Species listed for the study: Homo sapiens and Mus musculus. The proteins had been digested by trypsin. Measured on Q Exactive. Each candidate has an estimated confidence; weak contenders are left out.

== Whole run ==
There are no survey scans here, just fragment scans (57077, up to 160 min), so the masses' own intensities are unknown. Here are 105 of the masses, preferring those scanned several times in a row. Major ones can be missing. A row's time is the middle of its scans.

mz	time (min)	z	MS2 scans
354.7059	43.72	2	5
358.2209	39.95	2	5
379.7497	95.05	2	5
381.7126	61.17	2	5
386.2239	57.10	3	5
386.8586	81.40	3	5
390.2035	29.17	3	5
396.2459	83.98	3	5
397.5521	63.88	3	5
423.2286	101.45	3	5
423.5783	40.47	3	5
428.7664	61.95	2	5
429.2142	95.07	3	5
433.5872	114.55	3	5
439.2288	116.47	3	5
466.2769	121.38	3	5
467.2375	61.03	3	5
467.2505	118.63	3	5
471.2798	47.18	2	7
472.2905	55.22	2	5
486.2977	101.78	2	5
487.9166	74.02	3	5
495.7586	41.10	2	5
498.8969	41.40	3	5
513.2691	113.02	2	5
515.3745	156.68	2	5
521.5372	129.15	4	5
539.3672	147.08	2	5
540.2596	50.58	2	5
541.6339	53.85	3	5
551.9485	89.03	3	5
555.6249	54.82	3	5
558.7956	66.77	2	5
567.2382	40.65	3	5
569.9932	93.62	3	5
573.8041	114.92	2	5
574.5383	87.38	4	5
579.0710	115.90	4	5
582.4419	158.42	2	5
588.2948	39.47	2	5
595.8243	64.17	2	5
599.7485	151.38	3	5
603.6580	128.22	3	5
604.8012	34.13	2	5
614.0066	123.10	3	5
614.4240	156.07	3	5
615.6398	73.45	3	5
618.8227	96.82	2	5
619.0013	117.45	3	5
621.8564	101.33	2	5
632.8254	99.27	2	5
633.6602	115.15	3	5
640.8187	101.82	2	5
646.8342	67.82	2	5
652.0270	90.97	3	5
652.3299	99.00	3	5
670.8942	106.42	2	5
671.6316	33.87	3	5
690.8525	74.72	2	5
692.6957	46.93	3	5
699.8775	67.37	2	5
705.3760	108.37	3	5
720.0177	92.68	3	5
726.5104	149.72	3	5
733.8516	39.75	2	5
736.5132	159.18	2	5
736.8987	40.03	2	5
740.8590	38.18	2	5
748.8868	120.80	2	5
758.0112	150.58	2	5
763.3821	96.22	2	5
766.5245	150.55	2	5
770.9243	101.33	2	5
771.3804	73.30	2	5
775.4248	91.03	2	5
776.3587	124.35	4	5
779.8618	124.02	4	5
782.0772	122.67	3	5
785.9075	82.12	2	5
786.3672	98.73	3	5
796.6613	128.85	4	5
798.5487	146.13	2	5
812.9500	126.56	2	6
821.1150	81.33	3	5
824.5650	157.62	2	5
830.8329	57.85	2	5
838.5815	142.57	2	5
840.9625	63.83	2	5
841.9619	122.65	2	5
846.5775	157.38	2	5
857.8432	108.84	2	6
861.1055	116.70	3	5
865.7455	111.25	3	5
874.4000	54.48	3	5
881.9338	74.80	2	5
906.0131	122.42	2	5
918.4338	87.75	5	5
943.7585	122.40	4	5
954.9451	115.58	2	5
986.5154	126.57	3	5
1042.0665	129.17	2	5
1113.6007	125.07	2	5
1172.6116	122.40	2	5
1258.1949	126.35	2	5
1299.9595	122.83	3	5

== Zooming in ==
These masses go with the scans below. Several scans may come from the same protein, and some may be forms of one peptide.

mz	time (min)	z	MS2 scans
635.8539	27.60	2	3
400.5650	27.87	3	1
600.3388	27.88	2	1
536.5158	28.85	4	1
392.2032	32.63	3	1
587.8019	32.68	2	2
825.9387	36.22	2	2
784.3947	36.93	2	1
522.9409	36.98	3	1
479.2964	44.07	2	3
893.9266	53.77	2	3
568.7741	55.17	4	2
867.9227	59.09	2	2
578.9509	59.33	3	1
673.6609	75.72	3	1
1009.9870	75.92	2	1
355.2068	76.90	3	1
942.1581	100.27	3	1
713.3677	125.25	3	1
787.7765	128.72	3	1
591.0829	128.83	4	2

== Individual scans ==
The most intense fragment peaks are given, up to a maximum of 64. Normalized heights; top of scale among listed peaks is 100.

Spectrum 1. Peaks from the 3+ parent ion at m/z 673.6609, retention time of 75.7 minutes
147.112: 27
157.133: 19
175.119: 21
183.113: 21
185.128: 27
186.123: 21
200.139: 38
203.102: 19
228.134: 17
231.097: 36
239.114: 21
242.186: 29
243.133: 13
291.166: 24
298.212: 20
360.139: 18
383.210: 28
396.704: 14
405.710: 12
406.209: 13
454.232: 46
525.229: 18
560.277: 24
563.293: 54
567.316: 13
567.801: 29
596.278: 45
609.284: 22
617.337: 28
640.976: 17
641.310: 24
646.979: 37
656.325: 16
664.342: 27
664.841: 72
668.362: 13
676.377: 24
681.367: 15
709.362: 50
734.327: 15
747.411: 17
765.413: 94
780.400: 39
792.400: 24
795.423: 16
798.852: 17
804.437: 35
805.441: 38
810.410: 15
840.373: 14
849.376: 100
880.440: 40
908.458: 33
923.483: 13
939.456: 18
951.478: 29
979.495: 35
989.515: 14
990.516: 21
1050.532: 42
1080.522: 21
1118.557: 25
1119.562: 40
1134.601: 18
Matches:
- THSVNGITEEADPTIYSGK [99%]
From: Cold shock domain-containing protein E1 (CSDE1, O75534)
Fragment assignments:
mz,ion
147.11,y1
186.12,y2-H2O
239.11,b2
291.17,y3
360.14,int. TEE
383.21,y7++
396.70,b8-H2O++
405.71,b8++
454.23,y4
567.32,y5
596.28,b6
668.36,y6
681.37,a7
709.36,b7
765.41,y7
792.40,b8-H2O
810.41,b8
880.44,y8
939.46,b9
951.48,y9
1080.52,y10
Probable co-eluting peptide: ALIAAQYSGAQVR [z=2] - y1 175.12, b2 185.13, b3 298.21, y6 617.34, y7 780.40, y8 908.46, y9 979.50, y10 1050.53

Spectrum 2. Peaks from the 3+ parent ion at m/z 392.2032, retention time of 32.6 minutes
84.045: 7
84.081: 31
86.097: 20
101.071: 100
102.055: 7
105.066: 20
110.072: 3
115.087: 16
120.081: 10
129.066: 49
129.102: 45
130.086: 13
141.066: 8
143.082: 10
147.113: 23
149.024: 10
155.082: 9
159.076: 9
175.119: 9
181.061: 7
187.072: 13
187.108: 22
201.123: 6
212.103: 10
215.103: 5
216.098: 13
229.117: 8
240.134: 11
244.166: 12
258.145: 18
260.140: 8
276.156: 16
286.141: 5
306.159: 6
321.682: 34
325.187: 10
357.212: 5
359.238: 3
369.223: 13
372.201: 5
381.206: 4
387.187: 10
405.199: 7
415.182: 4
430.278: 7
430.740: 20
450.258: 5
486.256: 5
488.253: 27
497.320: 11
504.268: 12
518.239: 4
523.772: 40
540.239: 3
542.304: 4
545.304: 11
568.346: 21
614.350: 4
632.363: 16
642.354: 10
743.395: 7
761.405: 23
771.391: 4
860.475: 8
Matches:
- GAADVEKVEEK [99%]
From: Chromodomain-helicase-DNA-binding protein 4 (CHD4, Q14839)
Fragment assignments:
mz,ion
84.05,imm E-H2O
84.08,imm K-NH3
101.07,a2
102.06,imm E
115.09,int. AA-CO
129.07,b2
129.10,y1-H2O
130.09,y1-NH3
143.08,int. AA
147.11,y1
159.08,int. AD-CO
187.07,int. AD
187.11,int. DV-CO
201.12,int. VE-CO
215.10,int. DV
229.12,int. VE
258.15,y2-H2O
276.16,y2
286.14,int. ADV
357.21,int. VEK
372.20,y6-H2O++
381.21,y6++
387.19,y3-H2O
405.20,y3
415.18,int. ADVE
430.74,y7++
486.26,y4-H2O
488.25,y8++
504.27,y4
523.77,y9++
614.35,y5-H2O
632.36,y5
743.40,y6-H2O
761.41,y6
860.48,y7

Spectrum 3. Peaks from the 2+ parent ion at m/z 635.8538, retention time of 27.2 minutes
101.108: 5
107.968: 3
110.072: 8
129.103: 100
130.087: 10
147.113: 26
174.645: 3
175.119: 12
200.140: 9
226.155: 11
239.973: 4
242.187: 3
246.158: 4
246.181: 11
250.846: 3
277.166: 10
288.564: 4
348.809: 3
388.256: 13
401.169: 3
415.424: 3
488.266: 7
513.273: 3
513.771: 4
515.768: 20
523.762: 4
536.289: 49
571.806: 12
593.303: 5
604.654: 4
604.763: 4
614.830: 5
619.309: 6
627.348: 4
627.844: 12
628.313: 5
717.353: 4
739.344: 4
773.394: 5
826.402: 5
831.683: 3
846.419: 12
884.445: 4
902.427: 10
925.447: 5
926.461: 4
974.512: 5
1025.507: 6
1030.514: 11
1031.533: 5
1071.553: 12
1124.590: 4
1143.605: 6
Matches:
- KAPKEDVDAAVK [99%]
From: Bifunctional glutamate/proline--tRNA ligase (EPRS1, P07814)
Fragment assignments:
mz,ion
101.11,a1
129.10,y1-H2O
130.09,y1-NH3
147.11,y1
200.14,b2
246.18,y2
388.26,y4
401.17,int. DVDA
513.27,b10++
536.29,y10++
571.81,y11++
627.35,precursor-NH3++
846.42,y8
974.51,y9
1025.51,b10
1071.55,y10
1124.59,b11

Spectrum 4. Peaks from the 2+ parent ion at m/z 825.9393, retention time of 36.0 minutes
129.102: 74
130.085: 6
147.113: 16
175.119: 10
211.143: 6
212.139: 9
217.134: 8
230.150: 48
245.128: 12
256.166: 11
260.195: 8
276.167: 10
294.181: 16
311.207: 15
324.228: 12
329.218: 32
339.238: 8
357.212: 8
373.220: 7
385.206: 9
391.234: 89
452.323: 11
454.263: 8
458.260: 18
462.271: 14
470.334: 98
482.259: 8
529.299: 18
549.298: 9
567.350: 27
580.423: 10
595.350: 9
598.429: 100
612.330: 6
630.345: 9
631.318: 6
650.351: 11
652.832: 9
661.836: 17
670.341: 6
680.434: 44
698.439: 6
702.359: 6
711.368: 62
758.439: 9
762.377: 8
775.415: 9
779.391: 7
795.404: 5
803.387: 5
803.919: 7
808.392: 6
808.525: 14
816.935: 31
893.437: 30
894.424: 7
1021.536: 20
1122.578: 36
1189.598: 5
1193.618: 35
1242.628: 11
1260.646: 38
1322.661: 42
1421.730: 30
Matches:
- TKVEATKNETSAPFK [99%]
From: Bifunctional glutamate/proline--tRNA ligase (EPRS1, P07814)
Fragment assignments:
mz,ion
129.10,y1-H2O
130.09,y1-NH3
147.11,y1
212.14,b2-H2O
217.13,int. PF-CO
230.15,b2
245.13,int. PF
294.18,y2
311.21,b3-H2O
329.22,b3
357.21,int. KVE
373.22,y3-H2O
391.23,y3
458.26,b4
462.27,y4
529.30,b5
549.30,y5
612.33,b6-H2O
630.35,b6
650.35,y6
652.83,y12-H2O++
661.84,y12++
670.34,b13-H2O++
702.36,y13-H2O++
711.37,y13++
758.44,b7
775.42,y14++
779.39,y7
816.94,precursor-H2O++
893.44,y8
1021.54,y9
1122.58,y10
1189.60,b11
1193.62,y11
1242.63,b12-H2O
1260.65,b12
1322.66,y12
1421.73,y13

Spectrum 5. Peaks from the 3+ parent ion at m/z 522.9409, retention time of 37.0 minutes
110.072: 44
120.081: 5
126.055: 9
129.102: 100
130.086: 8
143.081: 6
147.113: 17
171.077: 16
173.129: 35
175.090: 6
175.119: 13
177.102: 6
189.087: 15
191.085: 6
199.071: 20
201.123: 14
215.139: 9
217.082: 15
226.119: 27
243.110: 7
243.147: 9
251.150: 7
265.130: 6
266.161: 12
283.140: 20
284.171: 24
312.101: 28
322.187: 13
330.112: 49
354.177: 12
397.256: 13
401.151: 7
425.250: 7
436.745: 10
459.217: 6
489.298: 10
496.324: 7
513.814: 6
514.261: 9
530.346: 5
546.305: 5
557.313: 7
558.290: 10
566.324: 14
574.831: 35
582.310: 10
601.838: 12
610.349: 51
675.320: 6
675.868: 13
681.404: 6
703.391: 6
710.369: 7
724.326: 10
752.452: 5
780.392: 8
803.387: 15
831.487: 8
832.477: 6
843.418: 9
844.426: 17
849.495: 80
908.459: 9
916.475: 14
Matches:
- ESMAGNKPANAVLHK [99%]
From: Chromodomain-helicase-DNA-binding protein 4 (CHD4, Q14839)
Fragment assignments:
mz,ion
110.07,imm H
129.10,y1-H2O
130.09,y1-NH3
147.11,y1
189.09,a2
199.07,b2-H2O
217.08,b2
243.11,int. AGN
243.15,int. NK
251.15,int. LH
266.16,y2-H2O
283.14,int. PAN
284.17,y2
330.11,b3-H2O
354.18,int. PANA
397.26,y3
401.15,b4-H2O
425.25,y8++
489.30,y9++
496.32,y4
574.83,y11++
601.84,y12-NH3++
610.35,y12++
675.87,y13++
681.40,y6
849.50,y8

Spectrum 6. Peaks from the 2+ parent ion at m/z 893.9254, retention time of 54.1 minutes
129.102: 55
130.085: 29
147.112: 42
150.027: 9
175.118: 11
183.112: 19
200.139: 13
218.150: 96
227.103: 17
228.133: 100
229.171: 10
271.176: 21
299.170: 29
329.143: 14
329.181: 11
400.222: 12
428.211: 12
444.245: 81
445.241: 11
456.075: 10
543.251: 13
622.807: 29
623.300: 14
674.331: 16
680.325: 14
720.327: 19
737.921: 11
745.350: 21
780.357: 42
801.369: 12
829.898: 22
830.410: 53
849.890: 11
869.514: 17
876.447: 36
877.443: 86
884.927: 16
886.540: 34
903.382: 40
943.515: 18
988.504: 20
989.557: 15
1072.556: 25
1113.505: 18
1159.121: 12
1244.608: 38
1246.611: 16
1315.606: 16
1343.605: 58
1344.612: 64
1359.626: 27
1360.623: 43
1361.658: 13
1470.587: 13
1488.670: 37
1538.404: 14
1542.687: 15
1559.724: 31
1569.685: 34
Matches:
- GAVAEDGDELRTEPEAK [99%]
From: DNA repair nuclease/redox regulator APEX1 (APEX1, P27695)
Fragment assignments:
mz,ion
129.10,y1-H2O
130.09,y1-NH3
147.11,y1
200.14,a3
218.15,y2
227.10,int. EP
228.13,b3
271.18,a4
299.17,b4
329.18,y3-H2O
428.21,b5
444.25,y4
622.81,y11++
674.33,y6
680.33,y12++
780.36,y14++
829.90,y15++
884.93,precursor-H2O++
943.52,y8
1072.56,y9
1113.51,b11
1244.61,y11
1315.61,a13
1343.61,b13
1344.61,b13 13C
1359.63,y12
1360.62,y12 13C
1488.67,y13
1542.69,y14-NH3
1559.72,y14
1569.69,b15

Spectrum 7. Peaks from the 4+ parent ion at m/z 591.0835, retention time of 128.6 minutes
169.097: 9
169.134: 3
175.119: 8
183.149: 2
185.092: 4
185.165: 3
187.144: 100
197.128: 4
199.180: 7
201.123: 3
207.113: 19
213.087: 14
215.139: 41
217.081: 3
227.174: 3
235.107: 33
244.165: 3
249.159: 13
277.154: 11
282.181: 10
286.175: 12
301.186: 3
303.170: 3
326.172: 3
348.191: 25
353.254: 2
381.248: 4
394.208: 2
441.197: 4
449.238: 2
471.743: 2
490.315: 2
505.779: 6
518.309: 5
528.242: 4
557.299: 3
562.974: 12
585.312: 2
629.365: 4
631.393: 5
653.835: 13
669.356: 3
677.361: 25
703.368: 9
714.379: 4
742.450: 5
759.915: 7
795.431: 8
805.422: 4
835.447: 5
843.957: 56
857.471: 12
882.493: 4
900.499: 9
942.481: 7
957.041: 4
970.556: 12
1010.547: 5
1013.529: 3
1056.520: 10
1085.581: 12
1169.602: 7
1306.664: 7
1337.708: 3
Matches:
- TLAYLLPAIVHINHQPYLER [99%]
From: Probable ATP-dependent RNA helicase DDX17 (DDX17, Q92841)
Fragment assignments:
mz,ion
169.10,int. PA
175.12,y1
187.14,a2
197.13,b2-H2O
199.18,int. LL-CO
207.11,int. AY-CO
215.14,b2
227.17,int. LL
235.11,int. AY
249.16,int. YL-CO
277.15,int. YL
282.18,int. LPA
286.18,b3
348.19,int. LAY
381.25,int. PAIV
394.21,y6-H2O++
449.24,b4
471.74,y7++
518.31,int. PAIVH
562.97,y14+++
585.31,y9++
631.39,int. PAIVHI
653.84,y10++
677.36,y5
703.37,y11++
759.92,y12++
795.43,y13++
805.42,y6
835.45,y14-NH3++
843.96,y14++
882.49,b16-H2O++
900.50,y15++
942.48,y7
957.04,y16++
1056.52,y8
1085.58,b19-NH3++
1169.60,y9
1306.66,y10

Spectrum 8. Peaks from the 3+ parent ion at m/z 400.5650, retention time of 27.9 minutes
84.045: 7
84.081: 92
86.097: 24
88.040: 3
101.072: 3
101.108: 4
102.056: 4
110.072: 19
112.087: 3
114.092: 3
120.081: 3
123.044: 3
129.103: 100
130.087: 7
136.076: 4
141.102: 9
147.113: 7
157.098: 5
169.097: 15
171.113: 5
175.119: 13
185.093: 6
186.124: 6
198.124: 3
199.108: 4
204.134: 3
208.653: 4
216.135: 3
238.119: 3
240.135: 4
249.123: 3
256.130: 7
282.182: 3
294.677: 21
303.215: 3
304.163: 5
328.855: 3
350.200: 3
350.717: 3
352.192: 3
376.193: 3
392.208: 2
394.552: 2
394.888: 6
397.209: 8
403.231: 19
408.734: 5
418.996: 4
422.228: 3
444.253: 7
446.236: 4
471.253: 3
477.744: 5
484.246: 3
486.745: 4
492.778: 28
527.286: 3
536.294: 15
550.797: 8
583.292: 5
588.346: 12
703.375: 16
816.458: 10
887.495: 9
Matches:
- KSPALDGKVER [99%]
From: Inositol hexakisphosphate and diphosphoinositol-pentakisphosphate kinase 2 (PPIP5K2, O43314) (or a close relative)
Fragment assignments:
mz,ion
84.05,imm E-H2O
84.08,imm K-NH3
86.10,imm L/I
88.04,imm D
101.11,a1
102.06,imm E
112.09,imm R-NH3
157.10,b3++
175.12,y1
198.12,b2-H2O
199.11,b2-NH3
216.14,b2
238.12,int. SPA-H2O
256.13,int. SPA
282.18,int. PAL
294.68,y5++
304.16,y2
328.86,y9+++
352.19,y6++
394.89,precursor-NH3+++
397.21,int. PALD
403.23,y3
408.73,y7++
444.25,y8++
492.78,y9++
527.29,y10-H2O++
536.29,y10++
588.35,y5
703.38,y6
816.46,y7
887.50,y8

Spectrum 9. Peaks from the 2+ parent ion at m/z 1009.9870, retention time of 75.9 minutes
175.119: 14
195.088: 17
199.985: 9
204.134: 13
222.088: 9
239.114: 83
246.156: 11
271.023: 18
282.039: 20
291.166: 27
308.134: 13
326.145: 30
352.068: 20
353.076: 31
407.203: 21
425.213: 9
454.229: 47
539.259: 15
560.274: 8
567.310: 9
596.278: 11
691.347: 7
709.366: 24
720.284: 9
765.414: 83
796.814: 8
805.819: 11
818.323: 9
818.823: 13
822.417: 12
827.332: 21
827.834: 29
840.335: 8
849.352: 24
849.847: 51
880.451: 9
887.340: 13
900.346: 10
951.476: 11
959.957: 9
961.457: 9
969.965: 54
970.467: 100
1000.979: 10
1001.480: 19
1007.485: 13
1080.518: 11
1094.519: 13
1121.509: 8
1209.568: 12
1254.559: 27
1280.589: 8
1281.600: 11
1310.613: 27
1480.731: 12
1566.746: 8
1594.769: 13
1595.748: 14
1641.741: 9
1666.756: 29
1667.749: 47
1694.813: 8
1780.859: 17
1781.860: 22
Same neutral mass as scan 1, in a different charge state and at about the same time. Recurring here: that scan's b7, y3, y4, y5, y7, y8, y9 and y10.
Matches:
- THSVNGITEEADPTIYSGK [99%]
From: Cold shock domain-containing protein E1 (CSDE1, O75534)
Fragment assignments:
mz,ion
204.13,y2
239.11,b2
291.17,y3
308.13,b3-H2O
326.15,b3
407.20,b4-H2O
425.21,b4
454.23,y4
539.26,b5
567.31,y5
596.28,b6
691.35,b7-H2O
709.37,b7
765.41,y7
880.45,y8
951.48,y9
1000.98,precursor-H2O++
1001.48,precursor-NH3++
1080.52,y10
1121.51,b11-H2O
1209.57,y11
1254.56,b12
1310.61,y12
1480.73,y14
1594.77,y15
1780.86,y17
1781.86,y17 13C

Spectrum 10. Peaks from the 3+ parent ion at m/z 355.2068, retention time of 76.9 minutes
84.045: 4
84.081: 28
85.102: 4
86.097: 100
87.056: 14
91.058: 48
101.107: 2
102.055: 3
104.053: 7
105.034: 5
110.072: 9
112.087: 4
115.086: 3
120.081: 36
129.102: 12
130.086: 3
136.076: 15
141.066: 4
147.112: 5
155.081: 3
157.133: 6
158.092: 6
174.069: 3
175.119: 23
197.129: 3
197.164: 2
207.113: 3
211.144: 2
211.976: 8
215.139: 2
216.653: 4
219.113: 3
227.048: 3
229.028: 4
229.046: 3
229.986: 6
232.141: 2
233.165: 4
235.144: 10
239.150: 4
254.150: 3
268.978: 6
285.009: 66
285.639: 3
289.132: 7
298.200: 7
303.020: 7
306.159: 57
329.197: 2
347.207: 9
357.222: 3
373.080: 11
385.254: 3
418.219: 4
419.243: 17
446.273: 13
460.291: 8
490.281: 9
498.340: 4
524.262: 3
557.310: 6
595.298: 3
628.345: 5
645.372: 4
Matches:
- KAFLNAIMR [99%]
From: Chromodomain-helicase-DNA-binding protein 4 (CHD4, Q14839) (or a close relative)
Fragment assignments:
mz,ion
84.08,imm K-NH3
86.10,imm L/I
87.06,imm N
101.11,a1
104.05,imm M
112.09,imm R-NH3
120.08,imm F
158.09,y1-NH3
175.12,y1
219.11,int. AF
289.13,y2-NH3
306.16,y2
329.20,b3-H2O
347.21,b3
419.24,y3
460.29,b4
490.28,y4
557.31,b5-NH3
628.35,b6-NH3
645.37,b6

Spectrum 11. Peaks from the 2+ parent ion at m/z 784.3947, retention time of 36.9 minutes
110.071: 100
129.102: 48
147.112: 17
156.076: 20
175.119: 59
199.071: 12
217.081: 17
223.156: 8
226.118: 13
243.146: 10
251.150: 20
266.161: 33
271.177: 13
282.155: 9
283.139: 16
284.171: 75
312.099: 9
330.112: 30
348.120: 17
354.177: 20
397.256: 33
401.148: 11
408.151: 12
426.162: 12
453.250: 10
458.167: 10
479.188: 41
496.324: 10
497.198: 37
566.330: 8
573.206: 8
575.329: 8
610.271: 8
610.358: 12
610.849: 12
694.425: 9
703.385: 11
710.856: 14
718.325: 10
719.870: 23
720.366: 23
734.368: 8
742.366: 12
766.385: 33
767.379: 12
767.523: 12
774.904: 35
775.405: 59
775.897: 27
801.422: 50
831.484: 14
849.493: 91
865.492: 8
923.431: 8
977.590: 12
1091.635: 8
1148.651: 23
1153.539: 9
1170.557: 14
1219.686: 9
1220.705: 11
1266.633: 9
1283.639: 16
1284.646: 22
Matches:
- ESMAGNKPANAVLHK via the M+1 peak [90%]
From: Chromodomain-helicase-DNA-binding protein 4 (CHD4, Q14839)
Fragment assignments:
mz,ion
110.07,imm H
129.10,y1-H2O
147.11,y1
199.07,b2-H2O
217.08,b2
223.16,int. LH-CO
243.15,int. NK
251.15,int. LH
266.16,y2-H2O
283.14,int. PAN
284.17,y2
330.11,b3-H2O
348.12,b3
354.18,int. PANA
397.26,y3
401.15,b4-H2O
458.17,b5-H2O
496.32,y4
566.33,int. PANAVL
710.86,b14++
718.33,b7
774.90,precursor-H2O++
775.41,precursor-H2O++ 13C
849.49,y8
977.59,y9
1091.64,y10
1148.65,y11
1153.54,b12-NH3
1170.56,b12
1219.69,y12
1283.64,b13
1284.65,b13 13C

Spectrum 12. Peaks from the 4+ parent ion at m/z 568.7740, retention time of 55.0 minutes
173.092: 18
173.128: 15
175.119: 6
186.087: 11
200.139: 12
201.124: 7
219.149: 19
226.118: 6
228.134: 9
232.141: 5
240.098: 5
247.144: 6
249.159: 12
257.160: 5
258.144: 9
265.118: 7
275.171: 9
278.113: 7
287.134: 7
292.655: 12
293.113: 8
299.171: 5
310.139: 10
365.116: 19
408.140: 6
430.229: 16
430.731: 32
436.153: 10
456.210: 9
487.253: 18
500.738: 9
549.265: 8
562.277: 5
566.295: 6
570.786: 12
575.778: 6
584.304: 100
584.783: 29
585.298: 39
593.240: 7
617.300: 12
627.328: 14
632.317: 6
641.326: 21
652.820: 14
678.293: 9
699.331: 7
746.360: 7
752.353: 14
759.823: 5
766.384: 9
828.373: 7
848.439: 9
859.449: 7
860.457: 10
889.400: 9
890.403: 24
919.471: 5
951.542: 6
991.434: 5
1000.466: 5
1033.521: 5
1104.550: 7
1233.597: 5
Matches:
- KNDKEAAGEGPALYEDPPDQK [90%]
From: DNA repair nuclease/redox regulator APEX1 (APEX1, P27695)
Fragment assignments:
mz,ion
226.12,b2-NH3
257.16,y2-H2O
258.14,y2-NH3
275.17,y2
292.66,y5++
310.14,int. DPP
408.14,int. YED
487.25,y4
500.74,b10++
549.27,b11++
566.30,y5-H2O
575.78,b12-H2O++
584.30,y5
584.78,b12++
632.32,b13-H2O++
641.33,b13++
699.33,y6
828.37,y7
991.43,y8
1000.47,b10

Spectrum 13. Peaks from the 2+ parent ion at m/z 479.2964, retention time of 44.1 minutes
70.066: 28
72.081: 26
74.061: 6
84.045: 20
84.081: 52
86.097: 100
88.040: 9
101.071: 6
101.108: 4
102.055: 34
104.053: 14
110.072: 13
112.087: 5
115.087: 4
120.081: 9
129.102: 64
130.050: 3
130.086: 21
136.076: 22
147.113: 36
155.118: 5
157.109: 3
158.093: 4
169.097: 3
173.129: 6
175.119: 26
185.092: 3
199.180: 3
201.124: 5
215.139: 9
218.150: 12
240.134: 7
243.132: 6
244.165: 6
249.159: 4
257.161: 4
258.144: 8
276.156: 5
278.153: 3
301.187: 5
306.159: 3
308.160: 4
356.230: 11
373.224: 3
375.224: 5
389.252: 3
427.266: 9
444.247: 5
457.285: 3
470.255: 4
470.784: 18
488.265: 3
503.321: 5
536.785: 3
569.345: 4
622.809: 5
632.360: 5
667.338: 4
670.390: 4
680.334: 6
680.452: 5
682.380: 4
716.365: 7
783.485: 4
Matches:
- RAVLETIR [90%]
From: RRP12-like protein (RRP12, Q5JTH9)
Fragment assignments:
mz,ion
72.08,imm V
74.06,imm T
84.05,imm E-H2O
86.10,imm L/I
102.06,imm E
112.09,imm R-NH3
157.11,y1-H2O
158.09,y1-NH3
175.12,y1
389.25,y3
470.78,precursor-NH3++
569.35,b5
670.39,b6
783.49,b7

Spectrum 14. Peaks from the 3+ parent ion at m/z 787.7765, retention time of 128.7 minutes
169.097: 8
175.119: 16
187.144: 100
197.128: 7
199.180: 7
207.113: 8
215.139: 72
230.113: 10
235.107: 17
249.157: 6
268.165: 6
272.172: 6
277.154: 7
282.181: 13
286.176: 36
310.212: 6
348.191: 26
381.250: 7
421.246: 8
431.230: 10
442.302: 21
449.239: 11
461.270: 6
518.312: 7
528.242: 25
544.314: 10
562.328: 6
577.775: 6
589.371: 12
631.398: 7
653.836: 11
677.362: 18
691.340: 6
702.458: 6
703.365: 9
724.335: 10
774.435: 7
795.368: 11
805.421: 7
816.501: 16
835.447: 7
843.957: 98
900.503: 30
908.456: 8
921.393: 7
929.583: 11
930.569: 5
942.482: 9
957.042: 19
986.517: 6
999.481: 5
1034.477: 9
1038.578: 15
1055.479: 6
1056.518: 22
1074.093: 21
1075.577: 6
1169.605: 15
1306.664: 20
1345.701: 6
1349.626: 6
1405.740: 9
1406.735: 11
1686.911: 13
Same neutral mass as scan 7, in a different charge state and at about the same time. The peaks in common include scan 7's y8, y9, y10, y10++, y11++, y14++, y15++ and y16++.
Matches:
- TLAYLLPAIVHINHQPYLER [99%]
From: Probable ATP-dependent RNA helicase DDX17 (DDX17, Q92841)
Fragment assignments:
mz,ion
169.10,int. PA
175.12,y1
187.14,a2
197.13,b2-H2O
207.11,int. AY-CO
215.14,b2
235.11,int. AY
249.16,int. YL-CO
268.17,b3-H2O
277.15,int. YL
282.18,int. LPA
286.18,b3
348.19,int. LAY
381.25,int. PAIV
421.25,a4
431.23,b4-H2O
449.24,b4
518.31,int. PAIVH
544.31,b5-H2O
562.33,b5
653.84,y10++
677.36,y5
703.37,y11++
805.42,y6
835.45,y14-NH3++
843.96,y14++
900.50,y15++
942.48,y7
957.04,y16++
1038.58,y17++
1056.52,y8
1074.09,y18++
1169.61,y9
1306.66,y10
1405.74,y11
1406.74,y11 13C
1686.91,y14

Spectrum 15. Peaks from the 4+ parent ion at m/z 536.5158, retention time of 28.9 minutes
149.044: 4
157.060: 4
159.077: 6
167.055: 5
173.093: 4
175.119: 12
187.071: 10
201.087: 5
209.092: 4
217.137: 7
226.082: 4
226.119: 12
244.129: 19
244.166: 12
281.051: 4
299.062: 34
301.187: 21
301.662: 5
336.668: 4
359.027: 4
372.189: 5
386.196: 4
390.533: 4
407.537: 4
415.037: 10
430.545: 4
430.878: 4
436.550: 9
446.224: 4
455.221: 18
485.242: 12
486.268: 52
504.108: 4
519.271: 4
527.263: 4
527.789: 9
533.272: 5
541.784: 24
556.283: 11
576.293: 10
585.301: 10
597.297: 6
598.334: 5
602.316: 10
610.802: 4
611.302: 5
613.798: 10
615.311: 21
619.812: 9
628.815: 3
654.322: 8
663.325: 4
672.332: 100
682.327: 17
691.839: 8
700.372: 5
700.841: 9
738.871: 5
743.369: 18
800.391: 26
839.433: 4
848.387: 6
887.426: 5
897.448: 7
Matches:
- KDPSKNQGGGLSSSGAGEGQGPK [99%]
From: Bifunctional glutamate/proline--tRNA ligase (EPRS1, P07814)
Fragment assignments:
mz,ion
159.08,int. GE-CO
187.07,int. GE
226.12,b2-H2O
244.13,b2
244.17,y2
301.19,y3
336.67,y7++
372.19,y8++
390.53,b12+++
485.24,b10++
486.27,y5
533.27,b11-NH3++
541.78,b11++
576.29,b12-H2O++
585.30,b12++
597.30,y6-H2O
615.31,y6
619.81,b13-H2O++
628.82,b13++
654.32,y7-H2O
663.33,b14-H2O++
672.33,y7
691.84,b15-H2O++
700.84,b15++
743.37,y8
800.39,y9
887.43,y10

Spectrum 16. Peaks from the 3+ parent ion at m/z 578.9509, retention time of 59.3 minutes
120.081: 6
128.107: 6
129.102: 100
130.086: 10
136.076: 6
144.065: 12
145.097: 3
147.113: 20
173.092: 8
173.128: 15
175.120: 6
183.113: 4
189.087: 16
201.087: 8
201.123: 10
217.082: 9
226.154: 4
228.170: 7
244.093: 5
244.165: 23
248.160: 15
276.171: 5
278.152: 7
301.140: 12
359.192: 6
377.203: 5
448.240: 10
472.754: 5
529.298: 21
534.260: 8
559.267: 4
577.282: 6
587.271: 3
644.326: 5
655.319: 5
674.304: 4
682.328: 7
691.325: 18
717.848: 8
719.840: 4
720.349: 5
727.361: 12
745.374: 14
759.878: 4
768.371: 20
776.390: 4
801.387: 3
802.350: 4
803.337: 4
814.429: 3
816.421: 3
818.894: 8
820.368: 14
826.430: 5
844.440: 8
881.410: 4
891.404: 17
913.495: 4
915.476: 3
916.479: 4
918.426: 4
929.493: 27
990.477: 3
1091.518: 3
Matches:
- DTGEKLTVAENEAETK [99%]
From: Bifunctional glutamate/proline--tRNA ligase (EPRS1, P07814)
Fragment assignments:
mz,ion
129.10,y1-H2O
130.09,y1-NH3
147.11,y1
189.09,a2
217.08,b2
248.16,y2
359.19,y3-H2O
377.20,y3
448.24,y4
559.27,y5-H2O
577.28,y5
644.33,b6
674.30,y6-NH3
691.33,y6
727.36,b7-H2O
745.37,b7
759.88,y14++
802.35,y7-H2O
803.34,y7-NH3
820.37,y7
826.43,b8-H2O
844.44,b8
891.40,y8
915.48,b9
990.48,y9
1091.52,y10

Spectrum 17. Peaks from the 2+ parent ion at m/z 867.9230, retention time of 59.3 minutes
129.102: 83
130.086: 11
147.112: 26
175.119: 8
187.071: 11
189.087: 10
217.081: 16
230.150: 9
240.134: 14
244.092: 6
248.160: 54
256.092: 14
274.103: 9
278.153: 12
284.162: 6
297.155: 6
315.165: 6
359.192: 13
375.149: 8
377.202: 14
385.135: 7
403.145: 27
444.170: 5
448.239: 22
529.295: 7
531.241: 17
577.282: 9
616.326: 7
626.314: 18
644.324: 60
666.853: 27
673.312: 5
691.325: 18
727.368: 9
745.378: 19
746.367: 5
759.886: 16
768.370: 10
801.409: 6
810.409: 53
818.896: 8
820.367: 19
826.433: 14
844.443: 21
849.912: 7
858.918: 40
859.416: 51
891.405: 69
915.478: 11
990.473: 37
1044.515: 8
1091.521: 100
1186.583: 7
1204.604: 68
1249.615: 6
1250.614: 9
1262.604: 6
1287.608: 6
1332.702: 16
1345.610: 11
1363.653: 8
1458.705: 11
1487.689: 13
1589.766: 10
The same neutral mass as scan 16, in a different charge state and at about the same time. Recurring here: that scan's y4, y5, y6, y7, y8, y9, y10 and y14++.
Matches:
- DTGEKLTVAENEAETK [99%]
From: Bifunctional glutamate/proline--tRNA ligase (EPRS1, P07814)
Fragment assignments:
mz,ion
129.10,y1-H2O
130.09,y1-NH3
147.11,y1
187.07,int. GE
189.09,a2
217.08,b2
230.15,y2-H2O
244.09,int. EN
248.16,y2
256.09,b3-H2O
274.10,b3
297.16,int. GEK-H2O
315.17,int. GEK
359.19,y3-H2O
375.15,a4
377.20,y3
385.14,b4-H2O
403.15,b4
444.17,int. AENE
448.24,y4
531.24,b5
577.28,y5
616.33,a6
626.31,b6-H2O
644.32,b6
666.85,y12++
673.31,y6-H2O
691.33,y6
727.37,b7-H2O
745.38,b7
759.89,y14++
801.41,y15-H2O++
810.41,y15++
820.37,y7
826.43,b8-H2O
844.44,b8
858.92,precursor-H2O++
859.42,precursor-NH3++
891.41,y8
915.48,b9
990.47,y9
1044.52,b10
1091.52,y10
1204.60,y11
1287.61,b12
1332.70,y12
1487.69,b14

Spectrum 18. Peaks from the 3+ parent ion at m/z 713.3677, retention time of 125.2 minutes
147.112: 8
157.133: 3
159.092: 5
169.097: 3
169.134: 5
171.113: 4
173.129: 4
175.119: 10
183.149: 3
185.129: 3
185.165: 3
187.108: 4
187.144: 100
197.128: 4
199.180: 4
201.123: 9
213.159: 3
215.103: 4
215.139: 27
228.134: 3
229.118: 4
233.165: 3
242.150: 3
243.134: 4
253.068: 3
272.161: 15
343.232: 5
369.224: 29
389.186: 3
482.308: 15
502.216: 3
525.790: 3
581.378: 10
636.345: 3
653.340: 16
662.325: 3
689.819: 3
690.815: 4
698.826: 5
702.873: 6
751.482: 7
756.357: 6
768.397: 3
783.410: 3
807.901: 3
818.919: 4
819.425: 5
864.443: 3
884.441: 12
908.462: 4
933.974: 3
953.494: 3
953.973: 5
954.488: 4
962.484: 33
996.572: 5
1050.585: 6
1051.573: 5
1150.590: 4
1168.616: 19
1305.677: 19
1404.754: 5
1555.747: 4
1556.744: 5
Matches:
- TIGVMTMVHGDNMGLVLPPR [99%]
From: Bifunctional glutamate/proline--tRNA ligase (EPRS1, P07814)
Fragment assignments:
mz,ion
171.11,int. IG
175.12,y1
185.17,int. LV-CO
187.14,a2
197.13,b2-H2O
213.16,int. LV
215.14,b2
272.16,b3
369.22,y3
389.19,int. GVMT
482.31,y4
581.38,y5
653.34,y12++
702.87,y13++
751.48,y7
768.40,y14++
818.92,y15++
819.43,y15++ 13C
884.44,y16++
933.97,b18++
953.97,y18-NH3++
962.48,y18++
996.57,y9
1168.62,y11
1305.68,y12
1404.75,y13

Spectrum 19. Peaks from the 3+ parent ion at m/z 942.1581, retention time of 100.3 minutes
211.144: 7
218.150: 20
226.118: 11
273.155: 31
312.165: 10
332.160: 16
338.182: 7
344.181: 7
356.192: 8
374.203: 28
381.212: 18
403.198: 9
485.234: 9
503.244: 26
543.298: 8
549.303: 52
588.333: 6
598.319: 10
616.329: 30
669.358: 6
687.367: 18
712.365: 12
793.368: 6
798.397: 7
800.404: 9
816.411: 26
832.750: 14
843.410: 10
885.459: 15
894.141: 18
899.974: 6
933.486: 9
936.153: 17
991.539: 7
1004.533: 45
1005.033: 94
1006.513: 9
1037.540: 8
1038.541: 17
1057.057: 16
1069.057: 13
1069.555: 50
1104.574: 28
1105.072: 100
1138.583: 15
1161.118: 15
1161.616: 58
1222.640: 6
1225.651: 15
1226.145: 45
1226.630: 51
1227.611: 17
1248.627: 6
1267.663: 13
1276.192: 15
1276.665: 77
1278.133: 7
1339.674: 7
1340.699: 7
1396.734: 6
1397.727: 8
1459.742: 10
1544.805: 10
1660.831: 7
Matches:
- SGKTELAEPIAIRPTSETVMYPAYAK via the M+1 peak [25%]
- something else [75%]
From: Bifunctional glutamate/proline--tRNA ligase (EPRS1, P07814), if the peptide is right
Fragment assignments:
mz,ion
218.15,y2
273.16,b3
332.16,int. YPA
344.18,b7++
356.19,b4-H2O
374.20,b4
381.21,y3
403.20,int. PAYA
485.23,b5-H2O
503.24,b5
549.30,y5
588.33,a6
598.32,b6-H2O
616.33,b6
669.36,b7-H2O
687.37,b7
712.37,y6
798.40,b8-H2O
816.41,b8
843.41,y7
936.15,precursor-NH3+++
1004.53,y18++
1005.03,y18++ 13C
1069.06,y19++
1069.56,y19++ 13C
1104.57,y20++
1105.07,y20++ 13C
1161.12,y21++
1161.62,y21++ 13C
1225.65,y22++
1226.15,y22++ 13C
1267.66,y23-NH3++

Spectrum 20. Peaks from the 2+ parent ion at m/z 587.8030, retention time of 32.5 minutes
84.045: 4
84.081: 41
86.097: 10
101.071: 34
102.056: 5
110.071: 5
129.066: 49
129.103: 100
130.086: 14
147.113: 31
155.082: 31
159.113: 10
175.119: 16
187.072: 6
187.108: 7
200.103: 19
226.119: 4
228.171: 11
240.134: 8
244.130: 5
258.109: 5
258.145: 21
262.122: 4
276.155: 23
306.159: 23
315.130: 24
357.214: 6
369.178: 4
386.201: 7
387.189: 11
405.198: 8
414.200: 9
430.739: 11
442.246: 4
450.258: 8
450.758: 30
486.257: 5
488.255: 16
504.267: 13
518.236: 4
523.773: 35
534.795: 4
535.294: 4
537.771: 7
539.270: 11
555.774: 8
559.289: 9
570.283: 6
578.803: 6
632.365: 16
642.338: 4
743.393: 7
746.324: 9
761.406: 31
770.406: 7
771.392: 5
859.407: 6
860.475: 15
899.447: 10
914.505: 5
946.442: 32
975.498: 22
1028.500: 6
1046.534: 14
The same neutral mass as scan 2, in a different charge state and at about the same time. Recurring here: that scan's y3, y4, y5, y6, y7, y7++, y8++ and y9++.
Matches:
- GAADVEKVEEK [99%]
From: Chromodomain-helicase-DNA-binding protein 4 (CHD4, Q14839)
Fragment assignments:
mz,ion
84.05,imm E-H2O
84.08,imm K-NH3
101.07,a2
102.06,imm E
129.07,b2
129.10,y1-H2O
130.09,y1-NH3
147.11,y1
187.07,int. AD
200.10,b3
228.17,int. KV
258.11,int. AAD
258.15,y2-H2O
276.16,y2
315.13,b4
357.21,int. VEK
386.20,a5
387.19,y3-H2O
405.20,y3
414.20,b5
430.74,y7++
486.26,y4-H2O
488.26,y8++
504.27,y4
523.77,y9++
559.29,y10++
632.37,y5
743.39,y6-H2O
761.41,y6
770.41,b8
860.48,y7
899.45,b9
975.50,y8
1028.50,b10
1046.53,y9

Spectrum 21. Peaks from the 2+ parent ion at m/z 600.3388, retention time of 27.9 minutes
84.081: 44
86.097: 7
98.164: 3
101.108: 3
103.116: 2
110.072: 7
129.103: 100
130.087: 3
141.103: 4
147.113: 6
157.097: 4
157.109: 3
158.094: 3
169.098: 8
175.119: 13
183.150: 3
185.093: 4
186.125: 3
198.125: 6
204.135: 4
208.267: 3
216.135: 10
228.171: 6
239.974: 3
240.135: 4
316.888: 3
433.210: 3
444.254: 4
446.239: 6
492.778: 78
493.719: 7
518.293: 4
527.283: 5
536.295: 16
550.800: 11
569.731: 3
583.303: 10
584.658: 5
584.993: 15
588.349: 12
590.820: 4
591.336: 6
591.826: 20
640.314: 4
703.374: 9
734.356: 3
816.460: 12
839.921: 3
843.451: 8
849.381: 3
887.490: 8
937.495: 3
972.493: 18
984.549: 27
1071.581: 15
The same neutral mass as scan 8, in a different charge state and at about the same time. Recurring here: scan 8's y1, y5, y6, y7, y8, y8++, y9++ and y10++.
Matches:
- KSPALDGKVER [99%]
From: Inositol hexakisphosphate and diphosphoinositol-pentakisphosphate kinase 2 (PPIP5K2, O43314) (or a close relative)
Fragment assignments:
mz,ion
84.08,imm K-NH3
86.10,imm L/I
101.11,a1
141.10,int. PA-CO
157.10,int. SP-CO
157.11,y1-H2O
158.09,y1-NH3
169.10,int. PA
175.12,y1
185.09,int. SP
186.13,int. GK
198.13,b2-H2O
216.14,b2
228.17,int. KV
444.25,y8++
492.78,y9++
527.28,y10-H2O++
536.30,y10++
588.35,y5
591.34,precursor-H2O++
591.83,precursor-NH3++
703.37,y6
816.46,y7
887.49,y8
984.55,y9
1071.58,y10

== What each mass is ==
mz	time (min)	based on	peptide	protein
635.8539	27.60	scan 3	KAPKEDVDAAVK	EPRS1
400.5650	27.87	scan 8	KSPALDGKVER	PPIP5K2 (or a close relative)
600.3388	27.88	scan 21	KSPALDGKVER	PPIP5K2 (or a close relative)
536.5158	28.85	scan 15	KDPSKNQGGGLSSSGAGEGQGPK	EPRS1
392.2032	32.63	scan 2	GAADVEKVEEK	CHD4
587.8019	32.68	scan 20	GAADVEKVEEK	CHD4
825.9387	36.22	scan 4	TKVEATKNETSAPFK	EPRS1
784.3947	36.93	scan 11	ESMAGNKPANAVLHK via the M+1 peak	CHD4
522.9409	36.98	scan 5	ESMAGNKPANAVLHK	CHD4
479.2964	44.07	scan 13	RAVLETIR	RRP12
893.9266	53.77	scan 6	GAVAEDGDELRTEPEAK	APEX1
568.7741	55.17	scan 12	KNDKEAAGEGPALYEDPPDQK	APEX1
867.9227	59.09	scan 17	DTGEKLTVAENEAETK	EPRS1
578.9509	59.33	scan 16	DTGEKLTVAENEAETK	EPRS1
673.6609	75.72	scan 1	THSVNGITEEADPTIYSGK	CSDE1
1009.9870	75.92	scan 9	THSVNGITEEADPTIYSGK	CSDE1
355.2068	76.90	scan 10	KAFLNAIMR	CHD4 (or a close relative)
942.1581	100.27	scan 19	SGKTELAEPIAIRPTSETVMYPAYAK via the M+1 peak (only a guess)	EPRS1, if the peptide is right
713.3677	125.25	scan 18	TIGVMTMVHGDNMGLVLPPR	EPRS1
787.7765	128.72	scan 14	TLAYLLPAIVHINHQPYLER	DDX17
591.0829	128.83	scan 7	TLAYLLPAIVHINHQPYLER	DDX17

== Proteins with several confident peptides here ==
- Scans 2, 5, 10, 11 and 20: 3 peptides of Chromodomain-helicase-DNA-binding protein 4 (CHD4, Q14839). These scans cover residues 1422-1430, 1637-1647 and 1838-1852 of its 1912 residues. 1 of the peptides could also come from a close relative.
- Scans 3, 4, 15, 16, 17 and 18: 5 peptides of Bifunctional glutamate/proline--tRNA ligase (EPRS1, P07814). These scans cover residues 719-733, 771-782, 987-1009, 1279-1298 and 1385-1400 of its 1512 residues. Scan 19 may belong here too.
- Scans 6 and 12: 2 peptides of DNA repair nuclease/redox regulator APEX1 (APEX1, P27695). These scans cover residues 8-24 and 32-52 of its 318 residues.